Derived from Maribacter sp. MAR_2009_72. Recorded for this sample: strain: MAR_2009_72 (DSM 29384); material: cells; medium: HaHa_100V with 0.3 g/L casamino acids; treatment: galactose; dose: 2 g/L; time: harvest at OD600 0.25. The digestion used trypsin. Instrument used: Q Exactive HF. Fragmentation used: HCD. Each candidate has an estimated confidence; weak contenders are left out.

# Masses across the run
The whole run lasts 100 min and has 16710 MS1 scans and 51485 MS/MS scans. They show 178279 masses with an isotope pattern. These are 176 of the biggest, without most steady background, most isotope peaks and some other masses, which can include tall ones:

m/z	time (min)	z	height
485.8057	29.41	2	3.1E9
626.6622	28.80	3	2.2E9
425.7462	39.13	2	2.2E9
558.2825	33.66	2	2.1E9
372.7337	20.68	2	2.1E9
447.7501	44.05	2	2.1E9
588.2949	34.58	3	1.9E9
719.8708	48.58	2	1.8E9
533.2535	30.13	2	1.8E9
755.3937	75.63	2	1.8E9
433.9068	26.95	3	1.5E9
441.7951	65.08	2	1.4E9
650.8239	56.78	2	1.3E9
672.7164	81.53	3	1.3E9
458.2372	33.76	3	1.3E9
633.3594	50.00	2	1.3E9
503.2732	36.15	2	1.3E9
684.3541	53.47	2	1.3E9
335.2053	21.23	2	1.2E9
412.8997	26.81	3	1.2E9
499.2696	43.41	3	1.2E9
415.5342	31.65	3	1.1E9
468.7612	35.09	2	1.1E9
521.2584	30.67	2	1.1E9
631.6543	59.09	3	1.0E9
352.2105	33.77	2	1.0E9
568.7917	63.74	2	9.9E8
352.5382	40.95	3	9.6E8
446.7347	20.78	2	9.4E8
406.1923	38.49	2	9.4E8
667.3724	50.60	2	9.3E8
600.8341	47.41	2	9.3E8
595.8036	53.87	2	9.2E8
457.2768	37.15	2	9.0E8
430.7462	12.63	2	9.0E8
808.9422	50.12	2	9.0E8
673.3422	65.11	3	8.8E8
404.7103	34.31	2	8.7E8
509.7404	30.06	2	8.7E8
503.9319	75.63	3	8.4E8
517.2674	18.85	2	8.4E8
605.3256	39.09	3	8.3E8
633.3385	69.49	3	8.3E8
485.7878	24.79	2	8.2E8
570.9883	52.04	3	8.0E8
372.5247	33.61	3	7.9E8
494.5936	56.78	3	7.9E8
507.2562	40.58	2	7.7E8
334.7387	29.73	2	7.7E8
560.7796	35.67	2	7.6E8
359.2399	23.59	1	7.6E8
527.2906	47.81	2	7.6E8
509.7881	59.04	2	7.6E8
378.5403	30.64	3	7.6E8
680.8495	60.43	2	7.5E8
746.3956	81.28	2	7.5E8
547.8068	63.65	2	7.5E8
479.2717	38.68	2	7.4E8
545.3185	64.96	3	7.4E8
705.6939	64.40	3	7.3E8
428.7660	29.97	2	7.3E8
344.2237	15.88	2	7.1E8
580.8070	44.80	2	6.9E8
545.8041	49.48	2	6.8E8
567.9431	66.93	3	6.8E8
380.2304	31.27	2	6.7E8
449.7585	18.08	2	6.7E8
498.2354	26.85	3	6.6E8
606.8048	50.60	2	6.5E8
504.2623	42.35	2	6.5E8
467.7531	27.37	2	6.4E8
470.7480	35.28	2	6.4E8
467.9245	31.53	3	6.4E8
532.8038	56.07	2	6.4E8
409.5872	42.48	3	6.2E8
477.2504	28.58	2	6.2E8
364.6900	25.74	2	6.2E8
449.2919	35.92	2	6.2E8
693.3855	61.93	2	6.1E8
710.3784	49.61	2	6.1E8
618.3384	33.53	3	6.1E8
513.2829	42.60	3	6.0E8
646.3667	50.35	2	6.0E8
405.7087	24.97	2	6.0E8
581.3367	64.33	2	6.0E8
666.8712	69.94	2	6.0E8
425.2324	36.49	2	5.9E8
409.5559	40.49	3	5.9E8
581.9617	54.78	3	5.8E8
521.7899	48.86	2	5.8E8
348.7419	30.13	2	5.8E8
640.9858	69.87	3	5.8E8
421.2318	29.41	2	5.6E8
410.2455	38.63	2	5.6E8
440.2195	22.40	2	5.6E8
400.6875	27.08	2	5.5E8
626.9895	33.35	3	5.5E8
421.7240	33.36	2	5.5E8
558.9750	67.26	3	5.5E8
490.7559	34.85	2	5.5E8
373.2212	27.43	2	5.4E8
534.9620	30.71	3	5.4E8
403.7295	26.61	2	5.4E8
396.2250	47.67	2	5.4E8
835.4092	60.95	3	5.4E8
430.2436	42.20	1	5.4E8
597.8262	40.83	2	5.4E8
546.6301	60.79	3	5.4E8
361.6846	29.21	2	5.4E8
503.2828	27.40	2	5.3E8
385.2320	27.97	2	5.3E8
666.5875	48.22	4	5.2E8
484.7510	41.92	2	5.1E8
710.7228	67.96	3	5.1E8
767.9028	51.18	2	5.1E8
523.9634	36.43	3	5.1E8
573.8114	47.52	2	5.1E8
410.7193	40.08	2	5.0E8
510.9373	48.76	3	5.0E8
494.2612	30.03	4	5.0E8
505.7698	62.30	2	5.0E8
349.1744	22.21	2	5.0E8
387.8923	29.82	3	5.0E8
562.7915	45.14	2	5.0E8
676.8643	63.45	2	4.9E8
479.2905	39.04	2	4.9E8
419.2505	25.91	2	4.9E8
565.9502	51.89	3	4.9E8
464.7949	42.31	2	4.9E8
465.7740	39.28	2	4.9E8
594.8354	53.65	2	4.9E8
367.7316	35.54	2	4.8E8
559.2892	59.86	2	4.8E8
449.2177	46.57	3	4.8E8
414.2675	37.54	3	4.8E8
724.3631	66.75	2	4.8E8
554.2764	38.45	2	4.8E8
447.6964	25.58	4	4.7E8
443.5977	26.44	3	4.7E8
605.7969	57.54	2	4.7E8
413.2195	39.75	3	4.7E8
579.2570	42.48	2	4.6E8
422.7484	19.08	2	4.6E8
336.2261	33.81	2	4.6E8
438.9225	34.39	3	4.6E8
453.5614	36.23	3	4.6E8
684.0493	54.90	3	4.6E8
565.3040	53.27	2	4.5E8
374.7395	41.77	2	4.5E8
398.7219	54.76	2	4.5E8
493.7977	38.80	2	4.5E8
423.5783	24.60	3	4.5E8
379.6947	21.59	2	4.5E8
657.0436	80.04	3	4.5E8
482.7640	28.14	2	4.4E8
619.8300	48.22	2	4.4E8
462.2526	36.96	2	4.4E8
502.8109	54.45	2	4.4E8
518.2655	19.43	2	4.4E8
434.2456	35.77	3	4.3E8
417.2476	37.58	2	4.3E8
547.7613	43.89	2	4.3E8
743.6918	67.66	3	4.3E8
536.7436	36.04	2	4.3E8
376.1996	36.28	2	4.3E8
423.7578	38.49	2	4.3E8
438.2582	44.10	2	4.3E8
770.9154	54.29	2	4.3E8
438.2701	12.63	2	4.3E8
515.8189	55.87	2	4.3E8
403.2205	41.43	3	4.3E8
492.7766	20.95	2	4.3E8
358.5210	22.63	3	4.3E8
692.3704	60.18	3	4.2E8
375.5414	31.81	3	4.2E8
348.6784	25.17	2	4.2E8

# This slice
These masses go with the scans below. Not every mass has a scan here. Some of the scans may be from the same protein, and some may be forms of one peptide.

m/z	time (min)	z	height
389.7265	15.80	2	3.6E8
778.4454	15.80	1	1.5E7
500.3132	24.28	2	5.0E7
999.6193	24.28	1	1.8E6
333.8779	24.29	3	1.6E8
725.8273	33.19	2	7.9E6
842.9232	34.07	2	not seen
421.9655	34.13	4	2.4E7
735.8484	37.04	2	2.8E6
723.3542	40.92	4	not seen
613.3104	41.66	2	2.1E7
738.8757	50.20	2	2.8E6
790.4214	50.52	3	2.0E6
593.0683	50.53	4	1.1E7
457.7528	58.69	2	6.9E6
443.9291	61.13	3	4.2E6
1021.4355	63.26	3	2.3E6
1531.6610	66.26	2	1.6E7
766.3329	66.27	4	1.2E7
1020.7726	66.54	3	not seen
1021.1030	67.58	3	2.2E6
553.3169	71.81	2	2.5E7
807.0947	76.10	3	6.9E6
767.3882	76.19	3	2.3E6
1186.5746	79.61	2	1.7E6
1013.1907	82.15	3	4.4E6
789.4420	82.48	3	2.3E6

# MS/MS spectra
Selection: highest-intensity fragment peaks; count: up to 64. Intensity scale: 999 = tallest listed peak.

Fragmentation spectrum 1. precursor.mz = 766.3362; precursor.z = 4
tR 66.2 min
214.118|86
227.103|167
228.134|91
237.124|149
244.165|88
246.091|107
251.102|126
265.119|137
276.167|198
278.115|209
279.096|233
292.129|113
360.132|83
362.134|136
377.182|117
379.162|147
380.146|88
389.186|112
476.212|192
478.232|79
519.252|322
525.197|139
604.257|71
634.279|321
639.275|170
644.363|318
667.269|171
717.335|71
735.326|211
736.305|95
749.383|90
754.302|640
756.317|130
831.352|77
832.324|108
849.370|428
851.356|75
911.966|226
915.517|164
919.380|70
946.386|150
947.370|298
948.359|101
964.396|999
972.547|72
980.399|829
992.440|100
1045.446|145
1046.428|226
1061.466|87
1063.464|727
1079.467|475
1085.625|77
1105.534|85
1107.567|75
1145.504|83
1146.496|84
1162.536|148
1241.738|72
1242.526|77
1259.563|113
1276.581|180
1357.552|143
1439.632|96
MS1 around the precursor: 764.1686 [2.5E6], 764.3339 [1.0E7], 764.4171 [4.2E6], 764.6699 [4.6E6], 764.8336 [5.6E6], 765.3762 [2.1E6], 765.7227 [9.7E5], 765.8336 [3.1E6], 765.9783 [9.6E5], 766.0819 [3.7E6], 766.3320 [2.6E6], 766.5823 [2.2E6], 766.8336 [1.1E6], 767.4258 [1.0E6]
First choice: SPYQYDPEVYDYTYNVVDNTDNETR as its M+2 isotope, probability 0.98
Identified fragments: int. NV (214.118) | int. PE (227.103) | int. YT-CO (237.124) | int. YD-CO (251.102) | int. YT (265.119) | y2+ (276.167) | int. YN (278.115) | int. YD (279.096) | int. YQ (292.129) | int. DYT-H2O (362.134) | int. YNV (377.182) | int. TYN (379.162) | int. DYT (380.146) | b4+ (476.212) | int. TYNV (478.232) | y4+ (519.252) | int. PEVYD (604.257) | y5+ (634.279) | b5+ (639.275) | int. PYQYD (667.269) | y6+ (735.326) | b6+ (754.302) | y7-H2O+ (831.352) | y7+ (849.370) | b7+ (851.356) | y8-H2O+ (946.386) | y8-NH3+ (947.370) | y8+ (964.396) | b8+ (980.399) | y9-H2O+ (1045.446) | y9-NH3+ (1046.428) | b9-H2O+ (1061.466) | y9+ (1063.464) | b9+ (1079.467) | y10-NH3+ (1145.504) | y10+ (1162.536) | b10+ (1242.526) | y11+ (1276.581) | b11+ (1357.552) | y12+ (1439.632)

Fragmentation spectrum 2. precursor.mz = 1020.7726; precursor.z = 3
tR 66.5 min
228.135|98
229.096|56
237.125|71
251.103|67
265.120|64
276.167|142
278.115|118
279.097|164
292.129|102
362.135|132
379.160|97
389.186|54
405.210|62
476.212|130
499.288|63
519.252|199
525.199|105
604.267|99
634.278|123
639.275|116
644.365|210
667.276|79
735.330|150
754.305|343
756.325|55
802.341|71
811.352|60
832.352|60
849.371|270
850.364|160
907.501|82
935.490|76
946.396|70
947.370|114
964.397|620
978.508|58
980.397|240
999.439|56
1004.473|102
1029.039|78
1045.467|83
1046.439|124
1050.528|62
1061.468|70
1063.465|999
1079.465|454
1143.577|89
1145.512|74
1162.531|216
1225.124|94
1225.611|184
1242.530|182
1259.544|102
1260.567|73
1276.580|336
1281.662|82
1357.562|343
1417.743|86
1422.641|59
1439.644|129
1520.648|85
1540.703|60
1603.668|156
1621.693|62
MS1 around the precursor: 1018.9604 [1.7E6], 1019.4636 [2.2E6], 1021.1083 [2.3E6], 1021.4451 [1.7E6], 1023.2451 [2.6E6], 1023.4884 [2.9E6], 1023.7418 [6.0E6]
First choice: SPYQYDPEVYDYTYNVVDNTDNETR, probability 0.99
Identified fragments: int. YT-CO (237.125) | int. YD-CO (251.103) | int. YT (265.120) | y2+ (276.167) | int. YN (278.115) | int. YD (279.097) | int. YQ (292.129) | int. TYN (379.160) | y3+ (405.210) | b4+ (476.212) | y4+ (519.252) | y5+ (634.278) | b5+ (639.275) | int. PYQYD (667.276) | y6+ (735.330) | b6+ (754.305) | y7-NH3+ (832.352) | y7+ (849.371) | y8-H2O+ (946.396) | y8-NH3+ (947.370) | y8+ (964.397) | b8+ (980.397) | y9-H2O+ (1045.467) | y9-NH3+ (1046.439) | b9-H2O+ (1061.468) | y9+ (1063.465) | b9+ (1079.465) | y10-NH3+ (1145.512) | y10+ (1162.531) | b10+ (1242.530) | y11-NH3+ (1259.544) | y11+ (1276.580) | b11+ (1357.562) | y12+ (1439.644) | y13+ (1540.703) | b13-H2O+ (1603.668) | b13+ (1621.693)

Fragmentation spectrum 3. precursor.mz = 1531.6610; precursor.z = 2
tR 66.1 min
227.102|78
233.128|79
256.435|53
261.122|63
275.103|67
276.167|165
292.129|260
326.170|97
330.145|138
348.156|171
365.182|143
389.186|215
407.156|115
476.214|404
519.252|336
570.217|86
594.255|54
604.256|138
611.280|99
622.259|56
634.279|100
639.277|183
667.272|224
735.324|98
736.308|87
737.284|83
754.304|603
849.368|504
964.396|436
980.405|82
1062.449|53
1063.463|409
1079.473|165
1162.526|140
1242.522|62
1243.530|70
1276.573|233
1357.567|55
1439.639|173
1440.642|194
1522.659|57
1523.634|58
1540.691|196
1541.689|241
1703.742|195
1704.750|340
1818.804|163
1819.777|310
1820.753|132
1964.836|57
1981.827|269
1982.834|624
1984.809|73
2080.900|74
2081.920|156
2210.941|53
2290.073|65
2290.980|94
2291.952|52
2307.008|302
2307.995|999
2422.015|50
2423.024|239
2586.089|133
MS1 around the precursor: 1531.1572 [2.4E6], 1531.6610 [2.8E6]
First choice: SPYQYDPEVYDYTYNVVDNTDNETR as its M+2 isotope, probability 0.98
Identified fragments: int. PE (227.102) | int. PY-CO (233.128) | int. PY (261.122) | y2+ (276.167) | int. YQ (292.129) | int. PEV (326.170) | b3-H2O+ (330.145) | b3+ (348.156) | int. QYD (407.156) | b4+ (476.214) | y4+ (519.252) | int. YQYD (570.217) | a5+ (611.280) | b5-NH3+ (622.259) | y5+ (634.279) | b5+ (639.277) | int. PYQYD (667.272) | y6+ (735.324) | b6-NH3+ (737.284) | b6+ (754.304) | y7+ (849.368) | y8+ (964.396) | b8+ (980.405) | b9-NH3+ (1062.449) | y9+ (1063.463) | b9+ (1079.473) | y10+ (1162.526) | b10+ (1242.522) | b10+ isotope (1243.530) | y11+ (1276.573) | b11+ (1357.567) | y12+ (1439.639) | y12+ isotope (1440.642) | y13-H2O+ (1522.659) | y13+ (1540.691) | y13+ isotope (1541.689) | y14+ (1703.742) | y14+ isotope (1704.750) | y16-NH3+ (1964.836) | y16+ (1981.827) | y16+ isotope (1982.834) | y17+ (2080.900) | y17+ isotope (2081.920) | y19+ (2307.008) | b19-H2O+ (2307.995) | y20+ (2422.015) | y20+ isotope (2423.024)

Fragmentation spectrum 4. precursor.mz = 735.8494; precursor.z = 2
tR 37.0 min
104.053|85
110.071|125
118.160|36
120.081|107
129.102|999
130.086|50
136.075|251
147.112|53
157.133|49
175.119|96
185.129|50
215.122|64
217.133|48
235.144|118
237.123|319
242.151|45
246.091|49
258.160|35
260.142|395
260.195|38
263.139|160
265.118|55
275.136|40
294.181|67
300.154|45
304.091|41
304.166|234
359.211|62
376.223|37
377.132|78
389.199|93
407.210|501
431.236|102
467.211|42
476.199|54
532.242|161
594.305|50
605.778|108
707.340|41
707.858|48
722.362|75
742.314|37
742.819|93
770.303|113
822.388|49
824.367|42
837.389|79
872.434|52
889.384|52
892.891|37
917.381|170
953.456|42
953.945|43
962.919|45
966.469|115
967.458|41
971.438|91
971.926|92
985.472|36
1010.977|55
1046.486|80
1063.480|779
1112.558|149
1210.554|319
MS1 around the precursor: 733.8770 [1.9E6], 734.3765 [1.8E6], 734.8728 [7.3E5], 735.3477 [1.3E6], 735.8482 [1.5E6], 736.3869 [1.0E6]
First choice: no confident match

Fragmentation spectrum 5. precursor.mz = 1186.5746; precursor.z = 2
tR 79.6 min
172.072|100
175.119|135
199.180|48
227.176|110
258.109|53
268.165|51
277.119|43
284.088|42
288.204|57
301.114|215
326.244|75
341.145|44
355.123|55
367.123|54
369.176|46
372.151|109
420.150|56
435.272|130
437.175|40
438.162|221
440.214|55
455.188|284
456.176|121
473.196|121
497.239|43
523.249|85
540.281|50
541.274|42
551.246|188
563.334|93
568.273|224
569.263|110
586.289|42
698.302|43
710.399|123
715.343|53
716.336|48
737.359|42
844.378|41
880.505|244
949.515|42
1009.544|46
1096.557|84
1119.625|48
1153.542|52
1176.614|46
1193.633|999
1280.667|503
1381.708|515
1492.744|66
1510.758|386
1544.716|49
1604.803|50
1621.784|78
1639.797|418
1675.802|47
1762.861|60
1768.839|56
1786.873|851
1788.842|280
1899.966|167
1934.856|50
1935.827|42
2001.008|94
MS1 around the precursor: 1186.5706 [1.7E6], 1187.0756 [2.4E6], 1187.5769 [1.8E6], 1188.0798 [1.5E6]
First choice: NGEATIFEETSPSEGLFQFIR, probability 0.99
Identified fragments: b2+ (172.072) | y1+ (175.119) | int. GEA (258.109) | int. FE (277.119) | b3-NH3+ (284.088) | y2+ (288.204) | b3+ (301.114) | b4-NH3+ (355.123) | b4+ (372.151) | y3+ (435.272) | b5-H2O+ (455.188) | b5-NH3+ (456.176) | b5+ (473.196) | y4+ (563.334) | b6-H2O+ (568.273) | b6-NH3+ (569.263) | b6+ (586.289) | y5+ (710.399) | b7-H2O+ (715.343) | b8-H2O+ (844.378) | y7+ (880.505) | y8+ (1009.544) | y10-NH3+ (1176.614) | y10+ (1193.633) | y11+ (1280.667) | y12+ (1381.708) | y13-H2O+ (1492.744) | y13+ (1510.758) | y14-H2O+ (1621.784) | y14+ (1639.797) | y15-H2O+ (1768.839) | y15+ (1786.873) | y16+ (1899.966) | y17+ (2001.008)

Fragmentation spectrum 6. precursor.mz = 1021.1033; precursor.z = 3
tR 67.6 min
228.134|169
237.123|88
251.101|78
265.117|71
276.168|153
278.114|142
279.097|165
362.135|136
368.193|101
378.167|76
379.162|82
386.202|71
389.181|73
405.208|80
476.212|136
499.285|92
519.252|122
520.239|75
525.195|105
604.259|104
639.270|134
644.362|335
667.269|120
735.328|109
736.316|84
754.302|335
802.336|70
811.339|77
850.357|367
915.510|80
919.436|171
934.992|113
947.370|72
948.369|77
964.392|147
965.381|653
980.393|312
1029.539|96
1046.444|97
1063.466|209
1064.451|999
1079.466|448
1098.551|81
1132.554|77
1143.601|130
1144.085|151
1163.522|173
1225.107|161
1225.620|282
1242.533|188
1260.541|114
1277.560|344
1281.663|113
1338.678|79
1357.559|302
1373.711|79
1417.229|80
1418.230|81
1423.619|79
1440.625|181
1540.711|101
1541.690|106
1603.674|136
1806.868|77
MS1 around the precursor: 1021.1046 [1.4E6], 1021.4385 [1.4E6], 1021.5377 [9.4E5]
Compared with scan 2, this peptide measures about 0.99 Da heavier. Recurring here: scan 2's b8+, b9+, b10+, b11+, y2+, y3+, y4+ and y6+. Moved by the same mass: scan 2's y7+ to 850.357, y8+ to 965.381, y9+ to 1064.451, y10+ to 1163.522, y11+ to 1277.560.
First choice: SPYQYDPEVYDYTYNVVDN[Deamidated]TDNETR, probability 0.80; else SPYQYDPEVYDYTYNVVDNTDN[Deamidated]ETR, probability 0.15
The peaks do not settle the modification site.
Identified fragments (best match): int. YT-CO (237.123) | int. YD-CO (251.101) | int. YT (265.117) | y2+ (276.168) | int. YN (278.114) | int. YD (279.097) | int. VYD (378.167) | int. TYN (379.162) | int. PYQ (389.181) | y3+ (405.208) | b4+ (476.212) | y4+ (519.252) | int. PEVYD (604.259) | b5+ (639.270) | int. PYQYD (667.269) | y6+ (735.328) | b6+ (754.302) | y7+ (850.357) | y8-H2O+ (947.370) | y8-H2O+ isotope (948.369) | y8+ (965.381) | b8+ (980.393) | y9-H2O+ (1046.444) | y9+ (1064.451) | b9+ (1079.466) | y10+ (1163.522) | b10+ (1242.533) | y11-NH3+ (1260.541) | y11+ (1277.560) | b11+ (1357.559) | y12+ (1440.625) | y13+ (1541.690) | b13-H2O+ (1603.674)

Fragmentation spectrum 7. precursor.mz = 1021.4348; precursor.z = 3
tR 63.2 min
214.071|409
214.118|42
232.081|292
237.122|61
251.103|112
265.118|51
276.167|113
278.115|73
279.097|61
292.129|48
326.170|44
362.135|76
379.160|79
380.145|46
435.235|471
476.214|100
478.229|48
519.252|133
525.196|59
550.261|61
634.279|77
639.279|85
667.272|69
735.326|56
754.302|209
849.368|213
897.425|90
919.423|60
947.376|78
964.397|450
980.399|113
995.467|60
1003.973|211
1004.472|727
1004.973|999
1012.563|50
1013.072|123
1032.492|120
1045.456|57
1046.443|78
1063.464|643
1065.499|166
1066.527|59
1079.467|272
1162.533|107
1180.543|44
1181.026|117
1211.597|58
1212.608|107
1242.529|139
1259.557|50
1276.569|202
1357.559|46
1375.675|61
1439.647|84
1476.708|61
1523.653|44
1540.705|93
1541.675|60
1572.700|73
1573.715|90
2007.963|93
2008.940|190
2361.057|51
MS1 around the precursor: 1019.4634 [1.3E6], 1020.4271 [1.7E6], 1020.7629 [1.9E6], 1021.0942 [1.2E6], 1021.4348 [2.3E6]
First choice: SPYQYDPEVYDYTYNVVDNTDNETR as its M+2 isotope, probability 0.98
Identified fragments: y2+ (276.167) | int. PEV (326.170) | int. DYT-H2O (362.135) | int. TYN (379.160) | int. DYT (380.145) | b4+ (476.214) | int. TYNV (478.229) | y4+ (519.252) | y5+ (634.279) | b5+ (639.279) | int. PYQYD (667.272) | y6+ (735.326) | b6+ (754.302) | y7+ (849.368) | y8-NH3+ (947.376) | y8+ (964.397) | b8+ (980.399) | y9-H2O+ (1045.456) | y9-NH3+ (1046.443) | y9+ (1063.464) | b9+ (1079.467) | y10+ (1162.533) | b10+ (1242.529) | y11-NH3+ (1259.557) | y11+ (1276.569) | b11+ (1357.559) | y12+ (1439.647) | y13-NH3+ (1523.653)

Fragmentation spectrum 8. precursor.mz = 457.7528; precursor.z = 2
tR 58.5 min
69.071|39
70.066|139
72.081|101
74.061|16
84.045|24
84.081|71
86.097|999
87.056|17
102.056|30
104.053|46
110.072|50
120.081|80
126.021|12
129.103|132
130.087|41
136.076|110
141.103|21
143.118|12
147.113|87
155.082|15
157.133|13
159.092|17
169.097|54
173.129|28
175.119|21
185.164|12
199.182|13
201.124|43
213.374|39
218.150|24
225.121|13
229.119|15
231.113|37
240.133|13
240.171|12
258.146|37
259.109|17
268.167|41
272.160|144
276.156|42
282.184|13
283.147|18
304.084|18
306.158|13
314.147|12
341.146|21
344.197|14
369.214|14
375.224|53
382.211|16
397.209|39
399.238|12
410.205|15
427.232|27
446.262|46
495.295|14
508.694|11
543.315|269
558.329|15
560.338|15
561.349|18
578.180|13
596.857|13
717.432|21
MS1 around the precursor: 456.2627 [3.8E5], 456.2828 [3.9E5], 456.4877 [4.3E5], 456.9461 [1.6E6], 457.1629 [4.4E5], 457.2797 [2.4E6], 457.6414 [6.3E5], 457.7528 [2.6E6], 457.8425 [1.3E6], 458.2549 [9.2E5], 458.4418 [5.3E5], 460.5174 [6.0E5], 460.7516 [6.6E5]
First choice: unassigned

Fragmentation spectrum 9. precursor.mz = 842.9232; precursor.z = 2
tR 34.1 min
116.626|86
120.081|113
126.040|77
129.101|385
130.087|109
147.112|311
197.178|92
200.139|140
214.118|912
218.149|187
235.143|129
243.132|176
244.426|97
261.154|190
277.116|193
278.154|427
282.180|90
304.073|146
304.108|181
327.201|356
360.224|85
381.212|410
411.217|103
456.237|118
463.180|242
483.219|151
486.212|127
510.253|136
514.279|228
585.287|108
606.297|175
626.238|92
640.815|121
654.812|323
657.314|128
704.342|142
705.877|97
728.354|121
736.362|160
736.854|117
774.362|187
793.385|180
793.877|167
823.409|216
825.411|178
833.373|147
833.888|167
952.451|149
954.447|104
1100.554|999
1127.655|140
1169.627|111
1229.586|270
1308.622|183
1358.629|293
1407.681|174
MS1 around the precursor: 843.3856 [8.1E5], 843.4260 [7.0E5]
First choice: VNLEEPTKMEHVMK, probability 0.99
Identified fragments: y1-H2O+ (129.101) | y1-NH3+ (130.087) | y1+ (147.112) | b2+ (214.118) | int. LE (243.132) | y2+ (278.154) | b3+ (327.201) | b4+ (456.237) | y4+ (514.279) | b5+ (585.287) | y10-H2O++ (606.297) | b11++ (654.812) | b12++ (704.342) | y12++ (736.362) | y6+ (774.362) | y13++ (793.385) | y9+ (1100.554) | y10+ (1229.586) | b11+ (1308.622) | y11+ (1358.629) | b12+ (1407.681)

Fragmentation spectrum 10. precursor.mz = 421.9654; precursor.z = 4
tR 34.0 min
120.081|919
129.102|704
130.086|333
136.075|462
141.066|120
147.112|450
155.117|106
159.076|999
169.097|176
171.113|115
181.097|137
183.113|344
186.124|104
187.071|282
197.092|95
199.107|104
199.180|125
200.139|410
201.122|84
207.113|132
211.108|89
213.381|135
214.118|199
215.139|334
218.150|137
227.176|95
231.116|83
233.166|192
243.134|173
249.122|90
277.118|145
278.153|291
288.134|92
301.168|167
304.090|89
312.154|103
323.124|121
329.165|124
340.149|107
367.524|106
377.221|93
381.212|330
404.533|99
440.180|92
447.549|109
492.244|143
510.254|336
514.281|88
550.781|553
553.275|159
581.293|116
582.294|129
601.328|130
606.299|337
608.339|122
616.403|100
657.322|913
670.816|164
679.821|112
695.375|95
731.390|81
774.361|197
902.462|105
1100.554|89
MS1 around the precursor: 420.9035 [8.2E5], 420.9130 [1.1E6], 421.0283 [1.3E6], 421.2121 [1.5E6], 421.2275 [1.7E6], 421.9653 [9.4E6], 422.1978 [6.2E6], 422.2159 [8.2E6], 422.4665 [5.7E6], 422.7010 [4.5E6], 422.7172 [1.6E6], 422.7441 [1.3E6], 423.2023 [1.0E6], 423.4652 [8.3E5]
The same neutral mass as scan 9, in a different charge state and at about the same time. The peaks in common include that scan's b2+, y1+, y2+, y4+, y6+ and y9+.
First choice: VNLEEPTKMEHVMK, probability 0.99
Identified fragments: y1-H2O+ (129.102) | y1-NH3+ (130.086) | y1+ (147.112) | a2+ (186.124) | b2-NH3+ (197.092) | b2+ (214.118) | y2+ (278.153) | y9+++ (367.524) | y3+ (377.221) | y4+ (514.281) | y9++ (550.781) | y10-H2O++ (606.299) | y11-H2O++ (670.816) | y11++ (679.821) | y6+ (774.361) | y7+ (902.462) | y9+ (1100.554)

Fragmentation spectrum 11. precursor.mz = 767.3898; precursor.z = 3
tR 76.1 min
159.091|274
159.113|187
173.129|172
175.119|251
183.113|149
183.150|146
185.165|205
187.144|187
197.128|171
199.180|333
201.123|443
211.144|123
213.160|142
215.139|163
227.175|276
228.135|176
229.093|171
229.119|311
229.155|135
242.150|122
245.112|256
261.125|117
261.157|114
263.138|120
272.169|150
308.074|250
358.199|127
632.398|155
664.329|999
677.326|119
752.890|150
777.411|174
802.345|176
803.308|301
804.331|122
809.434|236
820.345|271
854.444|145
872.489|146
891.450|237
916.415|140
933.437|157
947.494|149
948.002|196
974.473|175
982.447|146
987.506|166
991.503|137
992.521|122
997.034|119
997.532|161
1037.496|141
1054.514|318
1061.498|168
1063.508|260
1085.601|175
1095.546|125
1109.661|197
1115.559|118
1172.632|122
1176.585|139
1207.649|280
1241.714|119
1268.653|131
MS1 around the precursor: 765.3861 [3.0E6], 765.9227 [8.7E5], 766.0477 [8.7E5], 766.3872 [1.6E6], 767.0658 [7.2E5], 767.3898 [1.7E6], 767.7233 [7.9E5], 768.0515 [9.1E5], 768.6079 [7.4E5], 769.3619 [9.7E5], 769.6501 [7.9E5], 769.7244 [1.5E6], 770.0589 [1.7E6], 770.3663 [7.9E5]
First choice: QLDYDNAIVTLYNIPYEQK, probability 0.90
Identified fragments: b2+ (242.150) | y5+ (664.329) | y6+ (777.411) | b7-H2O+ (802.345) | b7-NH3+ (803.308) | b7+ (820.345) | y7+ (891.450) | b8-NH3+ (916.415) | b8+ (933.437) | y8-NH3+ (1037.496) | y8+ (1054.514) | b10-H2O+ (1115.559) | y10+ (1268.653)

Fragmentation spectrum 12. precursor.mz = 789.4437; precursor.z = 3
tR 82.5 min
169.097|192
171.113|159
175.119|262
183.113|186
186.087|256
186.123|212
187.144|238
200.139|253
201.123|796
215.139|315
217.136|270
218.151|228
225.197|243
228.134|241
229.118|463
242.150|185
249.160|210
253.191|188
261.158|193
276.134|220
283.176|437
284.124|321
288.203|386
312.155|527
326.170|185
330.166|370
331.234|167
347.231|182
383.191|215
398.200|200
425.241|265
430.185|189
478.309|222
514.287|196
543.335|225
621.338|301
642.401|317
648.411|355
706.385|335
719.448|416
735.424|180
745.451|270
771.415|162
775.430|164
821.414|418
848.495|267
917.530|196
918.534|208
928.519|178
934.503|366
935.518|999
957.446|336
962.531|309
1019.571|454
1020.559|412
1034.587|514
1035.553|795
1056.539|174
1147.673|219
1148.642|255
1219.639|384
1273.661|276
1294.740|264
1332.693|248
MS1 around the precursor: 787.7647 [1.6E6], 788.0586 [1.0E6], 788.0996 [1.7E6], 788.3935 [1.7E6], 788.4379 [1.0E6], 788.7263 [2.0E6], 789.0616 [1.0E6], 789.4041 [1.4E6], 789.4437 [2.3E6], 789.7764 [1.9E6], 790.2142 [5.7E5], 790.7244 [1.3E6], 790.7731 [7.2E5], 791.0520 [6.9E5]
First choice: DLTLAFEPGKFLVSEAGLFLAK, probability 0.90
Identified fragments: y2-H2O+ (200.139) | a2+ (201.123) | y2+ (218.151) | b2+ (229.118) | int. AGL (242.150) | int. PGK (283.176) | int. EPG (284.124) | b3-H2O+ (312.155) | b3+ (330.166) | y3+ (331.234) | b4-H2O+ (425.241) | b5+ (514.287) | int. PGKFLV (642.401) | y6+ (648.411) | y7+ (719.448) | y8+ (848.495) | y9+ (935.518) | y18++ (962.531) | y10+ (1034.587) | y11+ (1147.673) | b11+ (1219.639) | y12+ (1294.740)

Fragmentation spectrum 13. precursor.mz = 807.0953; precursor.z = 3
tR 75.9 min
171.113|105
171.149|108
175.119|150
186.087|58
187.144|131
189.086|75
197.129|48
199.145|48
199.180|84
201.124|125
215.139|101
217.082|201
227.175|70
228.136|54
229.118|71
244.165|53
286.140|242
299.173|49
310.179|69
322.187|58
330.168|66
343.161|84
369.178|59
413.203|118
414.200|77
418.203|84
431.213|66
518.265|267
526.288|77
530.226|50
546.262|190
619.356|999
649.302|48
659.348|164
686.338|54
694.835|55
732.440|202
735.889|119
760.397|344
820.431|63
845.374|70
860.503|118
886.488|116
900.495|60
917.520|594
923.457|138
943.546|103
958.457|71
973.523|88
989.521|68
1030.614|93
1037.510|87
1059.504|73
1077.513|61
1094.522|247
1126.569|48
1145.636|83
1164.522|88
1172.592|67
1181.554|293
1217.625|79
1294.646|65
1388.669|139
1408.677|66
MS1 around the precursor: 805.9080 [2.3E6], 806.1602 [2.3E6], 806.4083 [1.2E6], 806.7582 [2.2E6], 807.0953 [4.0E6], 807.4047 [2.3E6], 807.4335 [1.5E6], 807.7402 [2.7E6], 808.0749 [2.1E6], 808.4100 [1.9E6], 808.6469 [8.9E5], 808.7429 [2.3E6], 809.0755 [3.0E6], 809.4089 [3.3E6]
First choice: SELTIKDVSWNDLGQIPTVFR as its M+1 isotope, probability 0.99
Identified fragments: int. LG (171.113) | y1+ (175.119) | int. GQ (186.087) | int. LT-CO (187.144) | a2+ (189.086) | int. LT-H2O (197.129) | int. TV (201.124) | int. LT (215.139) | b2+ (217.082) | int. DL (229.118) | int. DLG (286.140) | int. LGQ (299.173) | y5++ (310.179) | y2+ (322.187) | b3+ (330.168) | int. NDL (343.161) | b4-H2O+ (413.203) | int. DLGQ (414.200) | b4+ (431.213) | b5-H2O+ (526.288) | y5+ (619.356) | b12++ (694.835) | y6+ (732.440) | y7+ (860.503) | b8+ (886.488) | y8-NH3+ (900.495) | y8+ (917.520) | b9+ (973.523) | y9+ (1030.614) | y10+ (1145.636) | b12+ (1388.669)

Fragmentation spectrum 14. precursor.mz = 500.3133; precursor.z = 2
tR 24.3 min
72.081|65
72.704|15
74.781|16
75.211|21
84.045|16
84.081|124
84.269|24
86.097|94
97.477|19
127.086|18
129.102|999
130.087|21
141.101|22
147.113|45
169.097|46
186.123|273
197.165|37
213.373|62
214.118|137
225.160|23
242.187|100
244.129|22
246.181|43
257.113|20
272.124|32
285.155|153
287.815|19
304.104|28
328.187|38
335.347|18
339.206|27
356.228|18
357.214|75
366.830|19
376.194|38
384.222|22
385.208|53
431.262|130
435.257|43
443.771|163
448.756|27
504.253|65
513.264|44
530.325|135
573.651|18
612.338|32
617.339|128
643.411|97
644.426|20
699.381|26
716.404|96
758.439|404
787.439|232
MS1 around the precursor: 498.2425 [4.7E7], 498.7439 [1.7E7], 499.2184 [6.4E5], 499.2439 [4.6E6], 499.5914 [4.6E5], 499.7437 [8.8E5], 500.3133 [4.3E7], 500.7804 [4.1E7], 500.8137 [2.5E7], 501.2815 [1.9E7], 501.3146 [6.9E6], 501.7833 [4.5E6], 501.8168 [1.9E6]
First choice: LKDIVGQVK, probability 0.99
Identified fragments: Imm-V (72.081) | Imm-Q-NH3 (84.045) | Imm-K-NH3 (84.081) | Imm-L/I (86.097) | y1-H2O+ (129.102) | y1-NH3+ (130.087) | y1+ (147.113) | b2-NH3+ (225.160) | b2+ (242.187) | y2+ (246.181) | int. DIV (328.187) | b3-H2O+ (339.206) | y3-H2O+ (356.228) | b3+ (357.214) | int. DIVG (385.208) | y4+ (431.262) | y8-NH3++ (435.257) | y8++ (443.771) | y5+ (530.325) | y6+ (643.411) | y7+ (758.439)
Another precursor seems to contribute: NVAVLQSNR [z=2] - b2+ (214.118) | b3+ (285.155) | y3+ (376.194) | b4+ (384.222) | y4+ (504.253) | y5+ (617.339) | y6+ (716.404) | y7+ (787.439)

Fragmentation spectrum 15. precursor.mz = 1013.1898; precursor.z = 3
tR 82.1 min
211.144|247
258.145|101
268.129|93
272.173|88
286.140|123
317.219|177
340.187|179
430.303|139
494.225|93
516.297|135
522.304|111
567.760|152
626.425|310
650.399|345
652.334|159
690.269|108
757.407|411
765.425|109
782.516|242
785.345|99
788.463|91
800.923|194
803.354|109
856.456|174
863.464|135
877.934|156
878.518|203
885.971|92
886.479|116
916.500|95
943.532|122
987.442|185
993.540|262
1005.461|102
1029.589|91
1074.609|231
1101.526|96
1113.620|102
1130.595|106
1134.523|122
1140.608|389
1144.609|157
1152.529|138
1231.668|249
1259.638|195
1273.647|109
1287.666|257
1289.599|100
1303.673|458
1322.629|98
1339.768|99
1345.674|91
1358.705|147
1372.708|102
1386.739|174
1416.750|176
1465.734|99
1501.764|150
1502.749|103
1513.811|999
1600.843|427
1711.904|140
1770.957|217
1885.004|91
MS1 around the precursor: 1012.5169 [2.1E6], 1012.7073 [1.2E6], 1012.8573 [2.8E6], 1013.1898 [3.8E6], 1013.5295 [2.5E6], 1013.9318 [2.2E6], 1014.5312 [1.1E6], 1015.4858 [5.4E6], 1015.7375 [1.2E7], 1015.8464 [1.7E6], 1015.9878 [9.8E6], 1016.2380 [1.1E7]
First choice: TPSM[Oxidation]GSDLTTFLGLSPIYFDLDKSFIR, probability 0.90
Identified fragments: int. PI (211.144) | a3+ (258.145) | b3-H2O+ (268.129) | b3+ (286.140) | y4+ (522.304) | y5+ (650.399) | y10++ (652.334) | y12++ (757.407) | y6+ (765.425) | y13++ (800.923) | y7+ (878.518) | y15++ (885.971) | y15++ isotope (886.479) | y8+ (993.540) | y9+ (1140.608) | y10+ (1303.673) | y11+ (1416.750) | y12+ (1513.811) | y13+ (1600.843) | y15+ (1770.957)

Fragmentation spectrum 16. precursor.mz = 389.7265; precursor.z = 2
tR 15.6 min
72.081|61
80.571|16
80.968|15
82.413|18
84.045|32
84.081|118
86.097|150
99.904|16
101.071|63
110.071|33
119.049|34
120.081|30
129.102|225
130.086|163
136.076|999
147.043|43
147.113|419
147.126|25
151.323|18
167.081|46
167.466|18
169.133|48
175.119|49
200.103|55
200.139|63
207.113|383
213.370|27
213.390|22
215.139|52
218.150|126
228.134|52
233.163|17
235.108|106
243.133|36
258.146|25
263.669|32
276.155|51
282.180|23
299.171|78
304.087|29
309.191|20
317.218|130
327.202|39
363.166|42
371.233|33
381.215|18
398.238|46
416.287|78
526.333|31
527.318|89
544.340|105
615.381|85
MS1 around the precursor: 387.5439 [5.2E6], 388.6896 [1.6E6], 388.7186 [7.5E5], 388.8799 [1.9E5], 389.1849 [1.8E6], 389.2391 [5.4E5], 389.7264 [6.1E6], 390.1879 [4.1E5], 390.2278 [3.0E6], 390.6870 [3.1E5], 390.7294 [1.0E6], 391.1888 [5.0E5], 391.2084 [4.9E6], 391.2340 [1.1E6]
First choice: YAQVVAK, probability 0.99
Identified fragments: Imm-V (72.081) | Imm-Q-NH3 (84.045) | Imm-K-NH3 (84.081) | Imm-Q (101.071) | y1-H2O+ (129.102) | y1-NH3+ (130.086) | Imm-Y (136.076) | y1+ (147.113) | int. AQ (200.103) | y2-H2O+ (200.139) | a2+ (207.113) | y2+ (218.150) | int. QV (228.134) | b2+ (235.108) | int. AQV (299.171) | y3+ (317.218) | int. QVV (327.202) | b3+ (363.166) | precursor-NH3++ (381.215) | int. AQVV (398.238) | y4+ (416.287) | y5-NH3+ (527.318) | y5+ (544.340) | y6+ (615.381)

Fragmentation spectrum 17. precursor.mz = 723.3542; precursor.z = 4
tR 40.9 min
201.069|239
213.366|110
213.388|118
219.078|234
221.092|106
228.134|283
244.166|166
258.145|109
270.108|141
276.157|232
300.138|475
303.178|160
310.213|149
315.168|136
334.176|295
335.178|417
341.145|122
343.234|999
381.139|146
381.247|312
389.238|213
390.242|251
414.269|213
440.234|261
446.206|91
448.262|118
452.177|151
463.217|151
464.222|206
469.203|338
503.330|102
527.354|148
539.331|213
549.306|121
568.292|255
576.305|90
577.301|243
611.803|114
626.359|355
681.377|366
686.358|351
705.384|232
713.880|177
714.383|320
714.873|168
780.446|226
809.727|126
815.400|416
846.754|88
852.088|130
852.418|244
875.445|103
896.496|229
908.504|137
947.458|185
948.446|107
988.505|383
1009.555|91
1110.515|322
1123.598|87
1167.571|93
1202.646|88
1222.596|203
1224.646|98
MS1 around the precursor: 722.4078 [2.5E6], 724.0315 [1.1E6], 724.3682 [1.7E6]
First choice: MSVQPGDAQPEKFSYTNTQVLQHQR as its M+1 isotope, probability 0.98
Identified fragments: b2-H2O+ (201.069) | b2+ (219.078) | int. PGD (270.108) | b3-H2O+ (300.138) | y2+ (303.178) | int. SVQ (315.168) | int. PGDA (341.145) | y3+ (440.234) | b4+ (446.206) | int. PGDAQ (469.203) | y4+ (568.292) | y5+ (681.377) | y6+ (780.446) | y21+++ (815.400) | y14++ (875.445) | y7+ (908.504) | y16++ (988.505) | y8+ (1009.555) | y9+ (1123.598) | y21++ (1222.596) | y10+ (1224.646)

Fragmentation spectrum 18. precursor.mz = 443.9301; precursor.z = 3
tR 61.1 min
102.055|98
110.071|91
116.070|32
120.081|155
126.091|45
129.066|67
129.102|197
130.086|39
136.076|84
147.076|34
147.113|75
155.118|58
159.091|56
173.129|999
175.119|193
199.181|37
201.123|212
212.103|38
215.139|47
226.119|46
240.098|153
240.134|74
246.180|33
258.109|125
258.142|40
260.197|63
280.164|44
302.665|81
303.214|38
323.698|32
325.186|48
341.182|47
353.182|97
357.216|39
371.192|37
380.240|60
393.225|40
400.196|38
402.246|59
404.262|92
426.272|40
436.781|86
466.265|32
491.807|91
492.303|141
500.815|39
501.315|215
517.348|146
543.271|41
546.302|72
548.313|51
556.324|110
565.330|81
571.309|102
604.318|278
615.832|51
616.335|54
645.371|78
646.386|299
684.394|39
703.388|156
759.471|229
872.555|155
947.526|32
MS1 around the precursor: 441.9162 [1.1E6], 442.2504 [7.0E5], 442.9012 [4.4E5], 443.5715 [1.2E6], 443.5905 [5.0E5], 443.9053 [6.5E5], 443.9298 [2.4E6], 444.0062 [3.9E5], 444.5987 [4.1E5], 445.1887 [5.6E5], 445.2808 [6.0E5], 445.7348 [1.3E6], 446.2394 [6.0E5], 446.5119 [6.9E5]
First choice: SLEQLLELTKR, probability 0.99
From: Collagen triple helix repeat-containing protein (SAMN05192545_3416, A0ABY0UXA9, Maribacter dokdonensis)
Identified fragments: Imm-E (102.055) | a2+ (173.129) | y1+ (175.119) | b2+ (201.123) | int. LT (215.139) | int. EQ-H2O (240.098) | int. EQ (258.109) | y2+ (303.214) | y5++ (323.698) | int. LEQ-H2O (353.182) | int. LEQ (371.192) | y6++ (380.240) | y3+ (404.262) | y7++ (436.781) | y8-H2O++ (491.807) | y8-NH3++ (492.303) | y8++ (500.815) | y4+ (517.348) | y9-H2O++ (556.324) | y9++ (565.330) | b5+ (571.309) | y5+ (646.386) | b6+ (684.394) | y6+ (759.471) | y7+ (872.555)

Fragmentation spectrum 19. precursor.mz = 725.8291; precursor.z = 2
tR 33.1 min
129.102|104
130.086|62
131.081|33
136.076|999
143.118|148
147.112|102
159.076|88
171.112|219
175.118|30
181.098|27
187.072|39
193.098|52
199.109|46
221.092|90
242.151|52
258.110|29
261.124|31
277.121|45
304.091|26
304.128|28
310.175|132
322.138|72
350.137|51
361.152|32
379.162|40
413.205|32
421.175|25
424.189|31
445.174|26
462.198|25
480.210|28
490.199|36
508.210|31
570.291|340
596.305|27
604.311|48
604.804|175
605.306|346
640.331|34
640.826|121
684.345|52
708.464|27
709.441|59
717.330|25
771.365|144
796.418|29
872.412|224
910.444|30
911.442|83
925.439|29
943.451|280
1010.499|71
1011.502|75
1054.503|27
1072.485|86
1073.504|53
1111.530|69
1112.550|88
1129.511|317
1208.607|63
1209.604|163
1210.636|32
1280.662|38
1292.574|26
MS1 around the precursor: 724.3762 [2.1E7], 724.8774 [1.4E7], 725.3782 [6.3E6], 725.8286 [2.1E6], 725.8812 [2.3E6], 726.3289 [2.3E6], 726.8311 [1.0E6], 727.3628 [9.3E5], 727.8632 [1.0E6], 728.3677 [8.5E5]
First choice: TGYGEATSNPYYK, probability 0.99
Identified fragments: y1-H2O+ (129.102) | y1-NH3+ (130.086) | a2+ (131.081) | Imm-Y (136.076) | y1+ (147.112) | b2+ (159.076) | int. GE (187.072) | int. GY-CO (193.098) | int. GY (221.092) | int. GEA (258.110) | int. PY (261.124) | b3-H2O+ (304.128) | y2+ (310.175) | b3+ (322.138) | b4-H2O+ (361.152) | b4+ (379.162) | int. PYY (424.189) | int. SNPY (462.198) | y4+ (570.291) | y6+ (771.365) | y7+ (872.412) | y8-H2O+ (925.439) | y8+ (943.451) | y9+ (1072.485) | y10+ (1129.511) | y11+ (1292.574)

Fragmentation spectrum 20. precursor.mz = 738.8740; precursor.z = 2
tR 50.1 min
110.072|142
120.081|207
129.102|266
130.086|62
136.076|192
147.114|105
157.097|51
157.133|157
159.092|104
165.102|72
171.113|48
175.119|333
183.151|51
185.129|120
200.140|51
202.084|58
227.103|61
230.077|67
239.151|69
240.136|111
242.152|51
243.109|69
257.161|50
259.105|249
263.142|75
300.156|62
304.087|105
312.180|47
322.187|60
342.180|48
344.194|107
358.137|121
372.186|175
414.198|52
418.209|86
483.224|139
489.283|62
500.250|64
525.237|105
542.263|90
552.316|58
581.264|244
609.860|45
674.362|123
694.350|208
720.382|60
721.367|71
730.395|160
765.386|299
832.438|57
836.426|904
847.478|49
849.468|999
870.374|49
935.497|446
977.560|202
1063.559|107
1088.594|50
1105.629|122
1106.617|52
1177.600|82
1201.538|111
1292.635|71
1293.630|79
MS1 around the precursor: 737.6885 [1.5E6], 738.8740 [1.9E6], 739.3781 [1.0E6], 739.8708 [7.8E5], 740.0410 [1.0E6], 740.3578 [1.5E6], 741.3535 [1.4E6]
First choice: ALDNQVAALYNER, probability 0.99
Identified fragments: Imm-Y (136.076) | a2+ (157.133) | int. VA (171.113) | y1+ (175.119) | b2+ (185.129) | int. DN-CO (202.084) | int. DN (230.077) | int. VAA (242.152) | int. NQ (243.109) | b3+ (300.156) | int. NQV (342.180) | int. DNQ (358.137) | b4+ (414.198) | y3+ (418.209) | b5-NH3+ (525.237) | b5+ (542.263) | y4+ (581.264) | y5+ (694.350) | y6+ (765.386) | y7+ (836.426) | y8+ (935.497) | y9+ (1063.559) | y10+ (1177.600) | y11+ (1292.635) | y11+ isotope (1293.630)

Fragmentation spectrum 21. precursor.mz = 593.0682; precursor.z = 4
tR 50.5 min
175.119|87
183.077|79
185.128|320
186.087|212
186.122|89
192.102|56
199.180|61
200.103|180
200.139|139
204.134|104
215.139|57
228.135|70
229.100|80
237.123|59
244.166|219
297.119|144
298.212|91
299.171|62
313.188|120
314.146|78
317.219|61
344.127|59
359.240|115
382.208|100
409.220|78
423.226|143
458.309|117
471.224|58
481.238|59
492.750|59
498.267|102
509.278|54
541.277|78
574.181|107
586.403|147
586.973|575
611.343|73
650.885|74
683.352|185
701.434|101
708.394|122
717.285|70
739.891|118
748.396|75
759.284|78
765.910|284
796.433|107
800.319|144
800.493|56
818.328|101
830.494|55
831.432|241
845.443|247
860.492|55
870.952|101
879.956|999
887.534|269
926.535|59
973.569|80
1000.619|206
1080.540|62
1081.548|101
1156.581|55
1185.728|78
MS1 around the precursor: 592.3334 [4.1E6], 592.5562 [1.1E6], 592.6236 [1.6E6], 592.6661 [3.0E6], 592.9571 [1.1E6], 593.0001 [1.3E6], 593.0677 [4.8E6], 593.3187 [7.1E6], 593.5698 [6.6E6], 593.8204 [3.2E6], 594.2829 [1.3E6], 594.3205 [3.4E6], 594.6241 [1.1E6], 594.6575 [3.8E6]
First choice: IAQANIPMDDDGKISVDKVIAR, probability 0.99
Identified fragments: y1+ (175.119) | b2+ (185.128) | int. AN (186.087) | int. GK (186.122) | int. AQ (200.103) | int. NI-CO (200.139) | int. NI (228.135) | int. PM (229.100) | int. ANI (299.171) | b3+ (313.188) | int. QAN (314.146) | int. PMD (344.127) | y3+ (359.240) | y4+ (458.309) | b5-NH3+ (481.238) | b5+ (498.267) | int. PMDDD (574.181) | y5+ (586.403) | y16+++ (586.973) | b6+ (611.343) | y12++ (650.885) | y6+ (701.434) | b7+ (708.394) | y14++ (765.910) | y7+ (800.493) | y15++ (831.432) | y16-H2O++ (870.952) | y16++ (879.956) | y8+ (887.534) | y9+ (1000.619) | y11+ (1185.728)

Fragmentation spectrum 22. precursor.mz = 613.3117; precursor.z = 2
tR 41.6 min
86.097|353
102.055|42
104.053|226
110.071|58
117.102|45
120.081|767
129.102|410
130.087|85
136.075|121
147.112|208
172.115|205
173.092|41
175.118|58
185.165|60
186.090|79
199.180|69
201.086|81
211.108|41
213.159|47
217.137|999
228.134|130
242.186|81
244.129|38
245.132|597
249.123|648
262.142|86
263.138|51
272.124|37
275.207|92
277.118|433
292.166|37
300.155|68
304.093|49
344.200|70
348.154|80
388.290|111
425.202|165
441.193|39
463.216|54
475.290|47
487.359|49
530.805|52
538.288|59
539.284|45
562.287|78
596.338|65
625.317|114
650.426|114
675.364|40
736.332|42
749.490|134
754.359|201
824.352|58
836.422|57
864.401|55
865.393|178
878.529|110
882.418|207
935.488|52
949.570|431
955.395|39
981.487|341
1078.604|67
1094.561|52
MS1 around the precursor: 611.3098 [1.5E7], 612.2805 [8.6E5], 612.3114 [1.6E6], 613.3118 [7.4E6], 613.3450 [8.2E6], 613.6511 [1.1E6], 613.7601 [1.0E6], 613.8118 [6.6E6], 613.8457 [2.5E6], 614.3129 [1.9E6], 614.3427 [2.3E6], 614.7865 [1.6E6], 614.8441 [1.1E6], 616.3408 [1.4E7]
First choice: MLVQESIYDK, probability 0.99
Identified fragments: Imm-L/I (86.097) | Imm-E (102.055) | Imm-M (104.053) | y1-H2O+ (129.102) | y1-NH3+ (130.087) | Imm-Y (136.075) | y1+ (147.112) | int. LV-CO (185.165) | int. LV (213.159) | a2+ (217.137) | int. VQ (228.134) | y2-H2O+ (244.129) | b2+ (245.132) | y2+ (262.142) | b3+ (344.200) | y3+ (425.202) | y4+ (538.288) | y5+ (625.317) | y6+ (754.359) | y7-H2O+ (864.401) | y7-NH3+ (865.393) | y7+ (882.418) | y8+ (981.487) | y9+ (1094.561)
Another precursor seems to contribute: FEAEVYVLKK [z=2] - y2+ (275.207) | b2+ (277.118) | b3+ (348.154) | y3+ (388.290) | y4+ (487.359) | y5+ (650.426) | y6+ (749.490) | y7+ (878.529) | y8+ (949.570)

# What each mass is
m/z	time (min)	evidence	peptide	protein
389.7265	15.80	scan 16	YAQVVAK	-
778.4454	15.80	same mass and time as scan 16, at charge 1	YAQVVAK	-
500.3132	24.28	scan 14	LKDIVGQVK	-
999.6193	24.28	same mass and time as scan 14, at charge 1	LKDIVGQVK	-
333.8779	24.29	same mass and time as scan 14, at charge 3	LKDIVGQVK	-
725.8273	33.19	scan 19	TGYGEATSNPYYK	-
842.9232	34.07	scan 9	VNLEEPTKMEHVMK	-
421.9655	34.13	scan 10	VNLEEPTKMEHVMK	-
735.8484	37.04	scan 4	not assigned	-
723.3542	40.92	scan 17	MSVQPGDAQPEKFSYTNTQVLQHQR as its M+1 isotope	-
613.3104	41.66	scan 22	MLVQESIYDK	-
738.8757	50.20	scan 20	ALDNQVAALYNER	-
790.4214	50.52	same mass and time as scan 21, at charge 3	IAQANIPMDDDGKISVDKVIAR	-
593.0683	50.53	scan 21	IAQANIPMDDDGKISVDKVIAR	-
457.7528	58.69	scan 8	not assigned	-
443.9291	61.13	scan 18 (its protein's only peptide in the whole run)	SLEQLLELTKR	Collagen triple helix repeat-containing protein (A0ABY0UXA9) (rests on one peptide)
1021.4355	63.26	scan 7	SPYQYDPEVYDYTYNVVDNTDNETR as its M+2 isotope	-
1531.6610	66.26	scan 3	SPYQYDPEVYDYTYNVVDNTDNETR as its M+2 isotope	-
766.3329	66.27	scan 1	SPYQYDPEVYDYTYNVVDNTDNETR as its M+2 isotope	-
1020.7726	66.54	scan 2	SPYQYDPEVYDYTYNVVDNTDNETR	-
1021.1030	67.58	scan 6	SPYQYDPEVYDYTYNVVDN[Deamidated]TDNETR (site uncertain)	-
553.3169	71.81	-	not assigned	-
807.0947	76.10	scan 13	SELTIKDVSWNDLGQIPTVFR as its M+1 isotope	-
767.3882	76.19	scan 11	QLDYDNAIVTLYNIPYEQK	-
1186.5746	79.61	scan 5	NGEATIFEETSPSEGLFQFIR	-
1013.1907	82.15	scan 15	TPSM[Oxidation]GSDLTTFLGLSPIYFDLDKSFIR	-
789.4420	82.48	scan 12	DLTLAFEPGKFLVSEAGLFLAK	-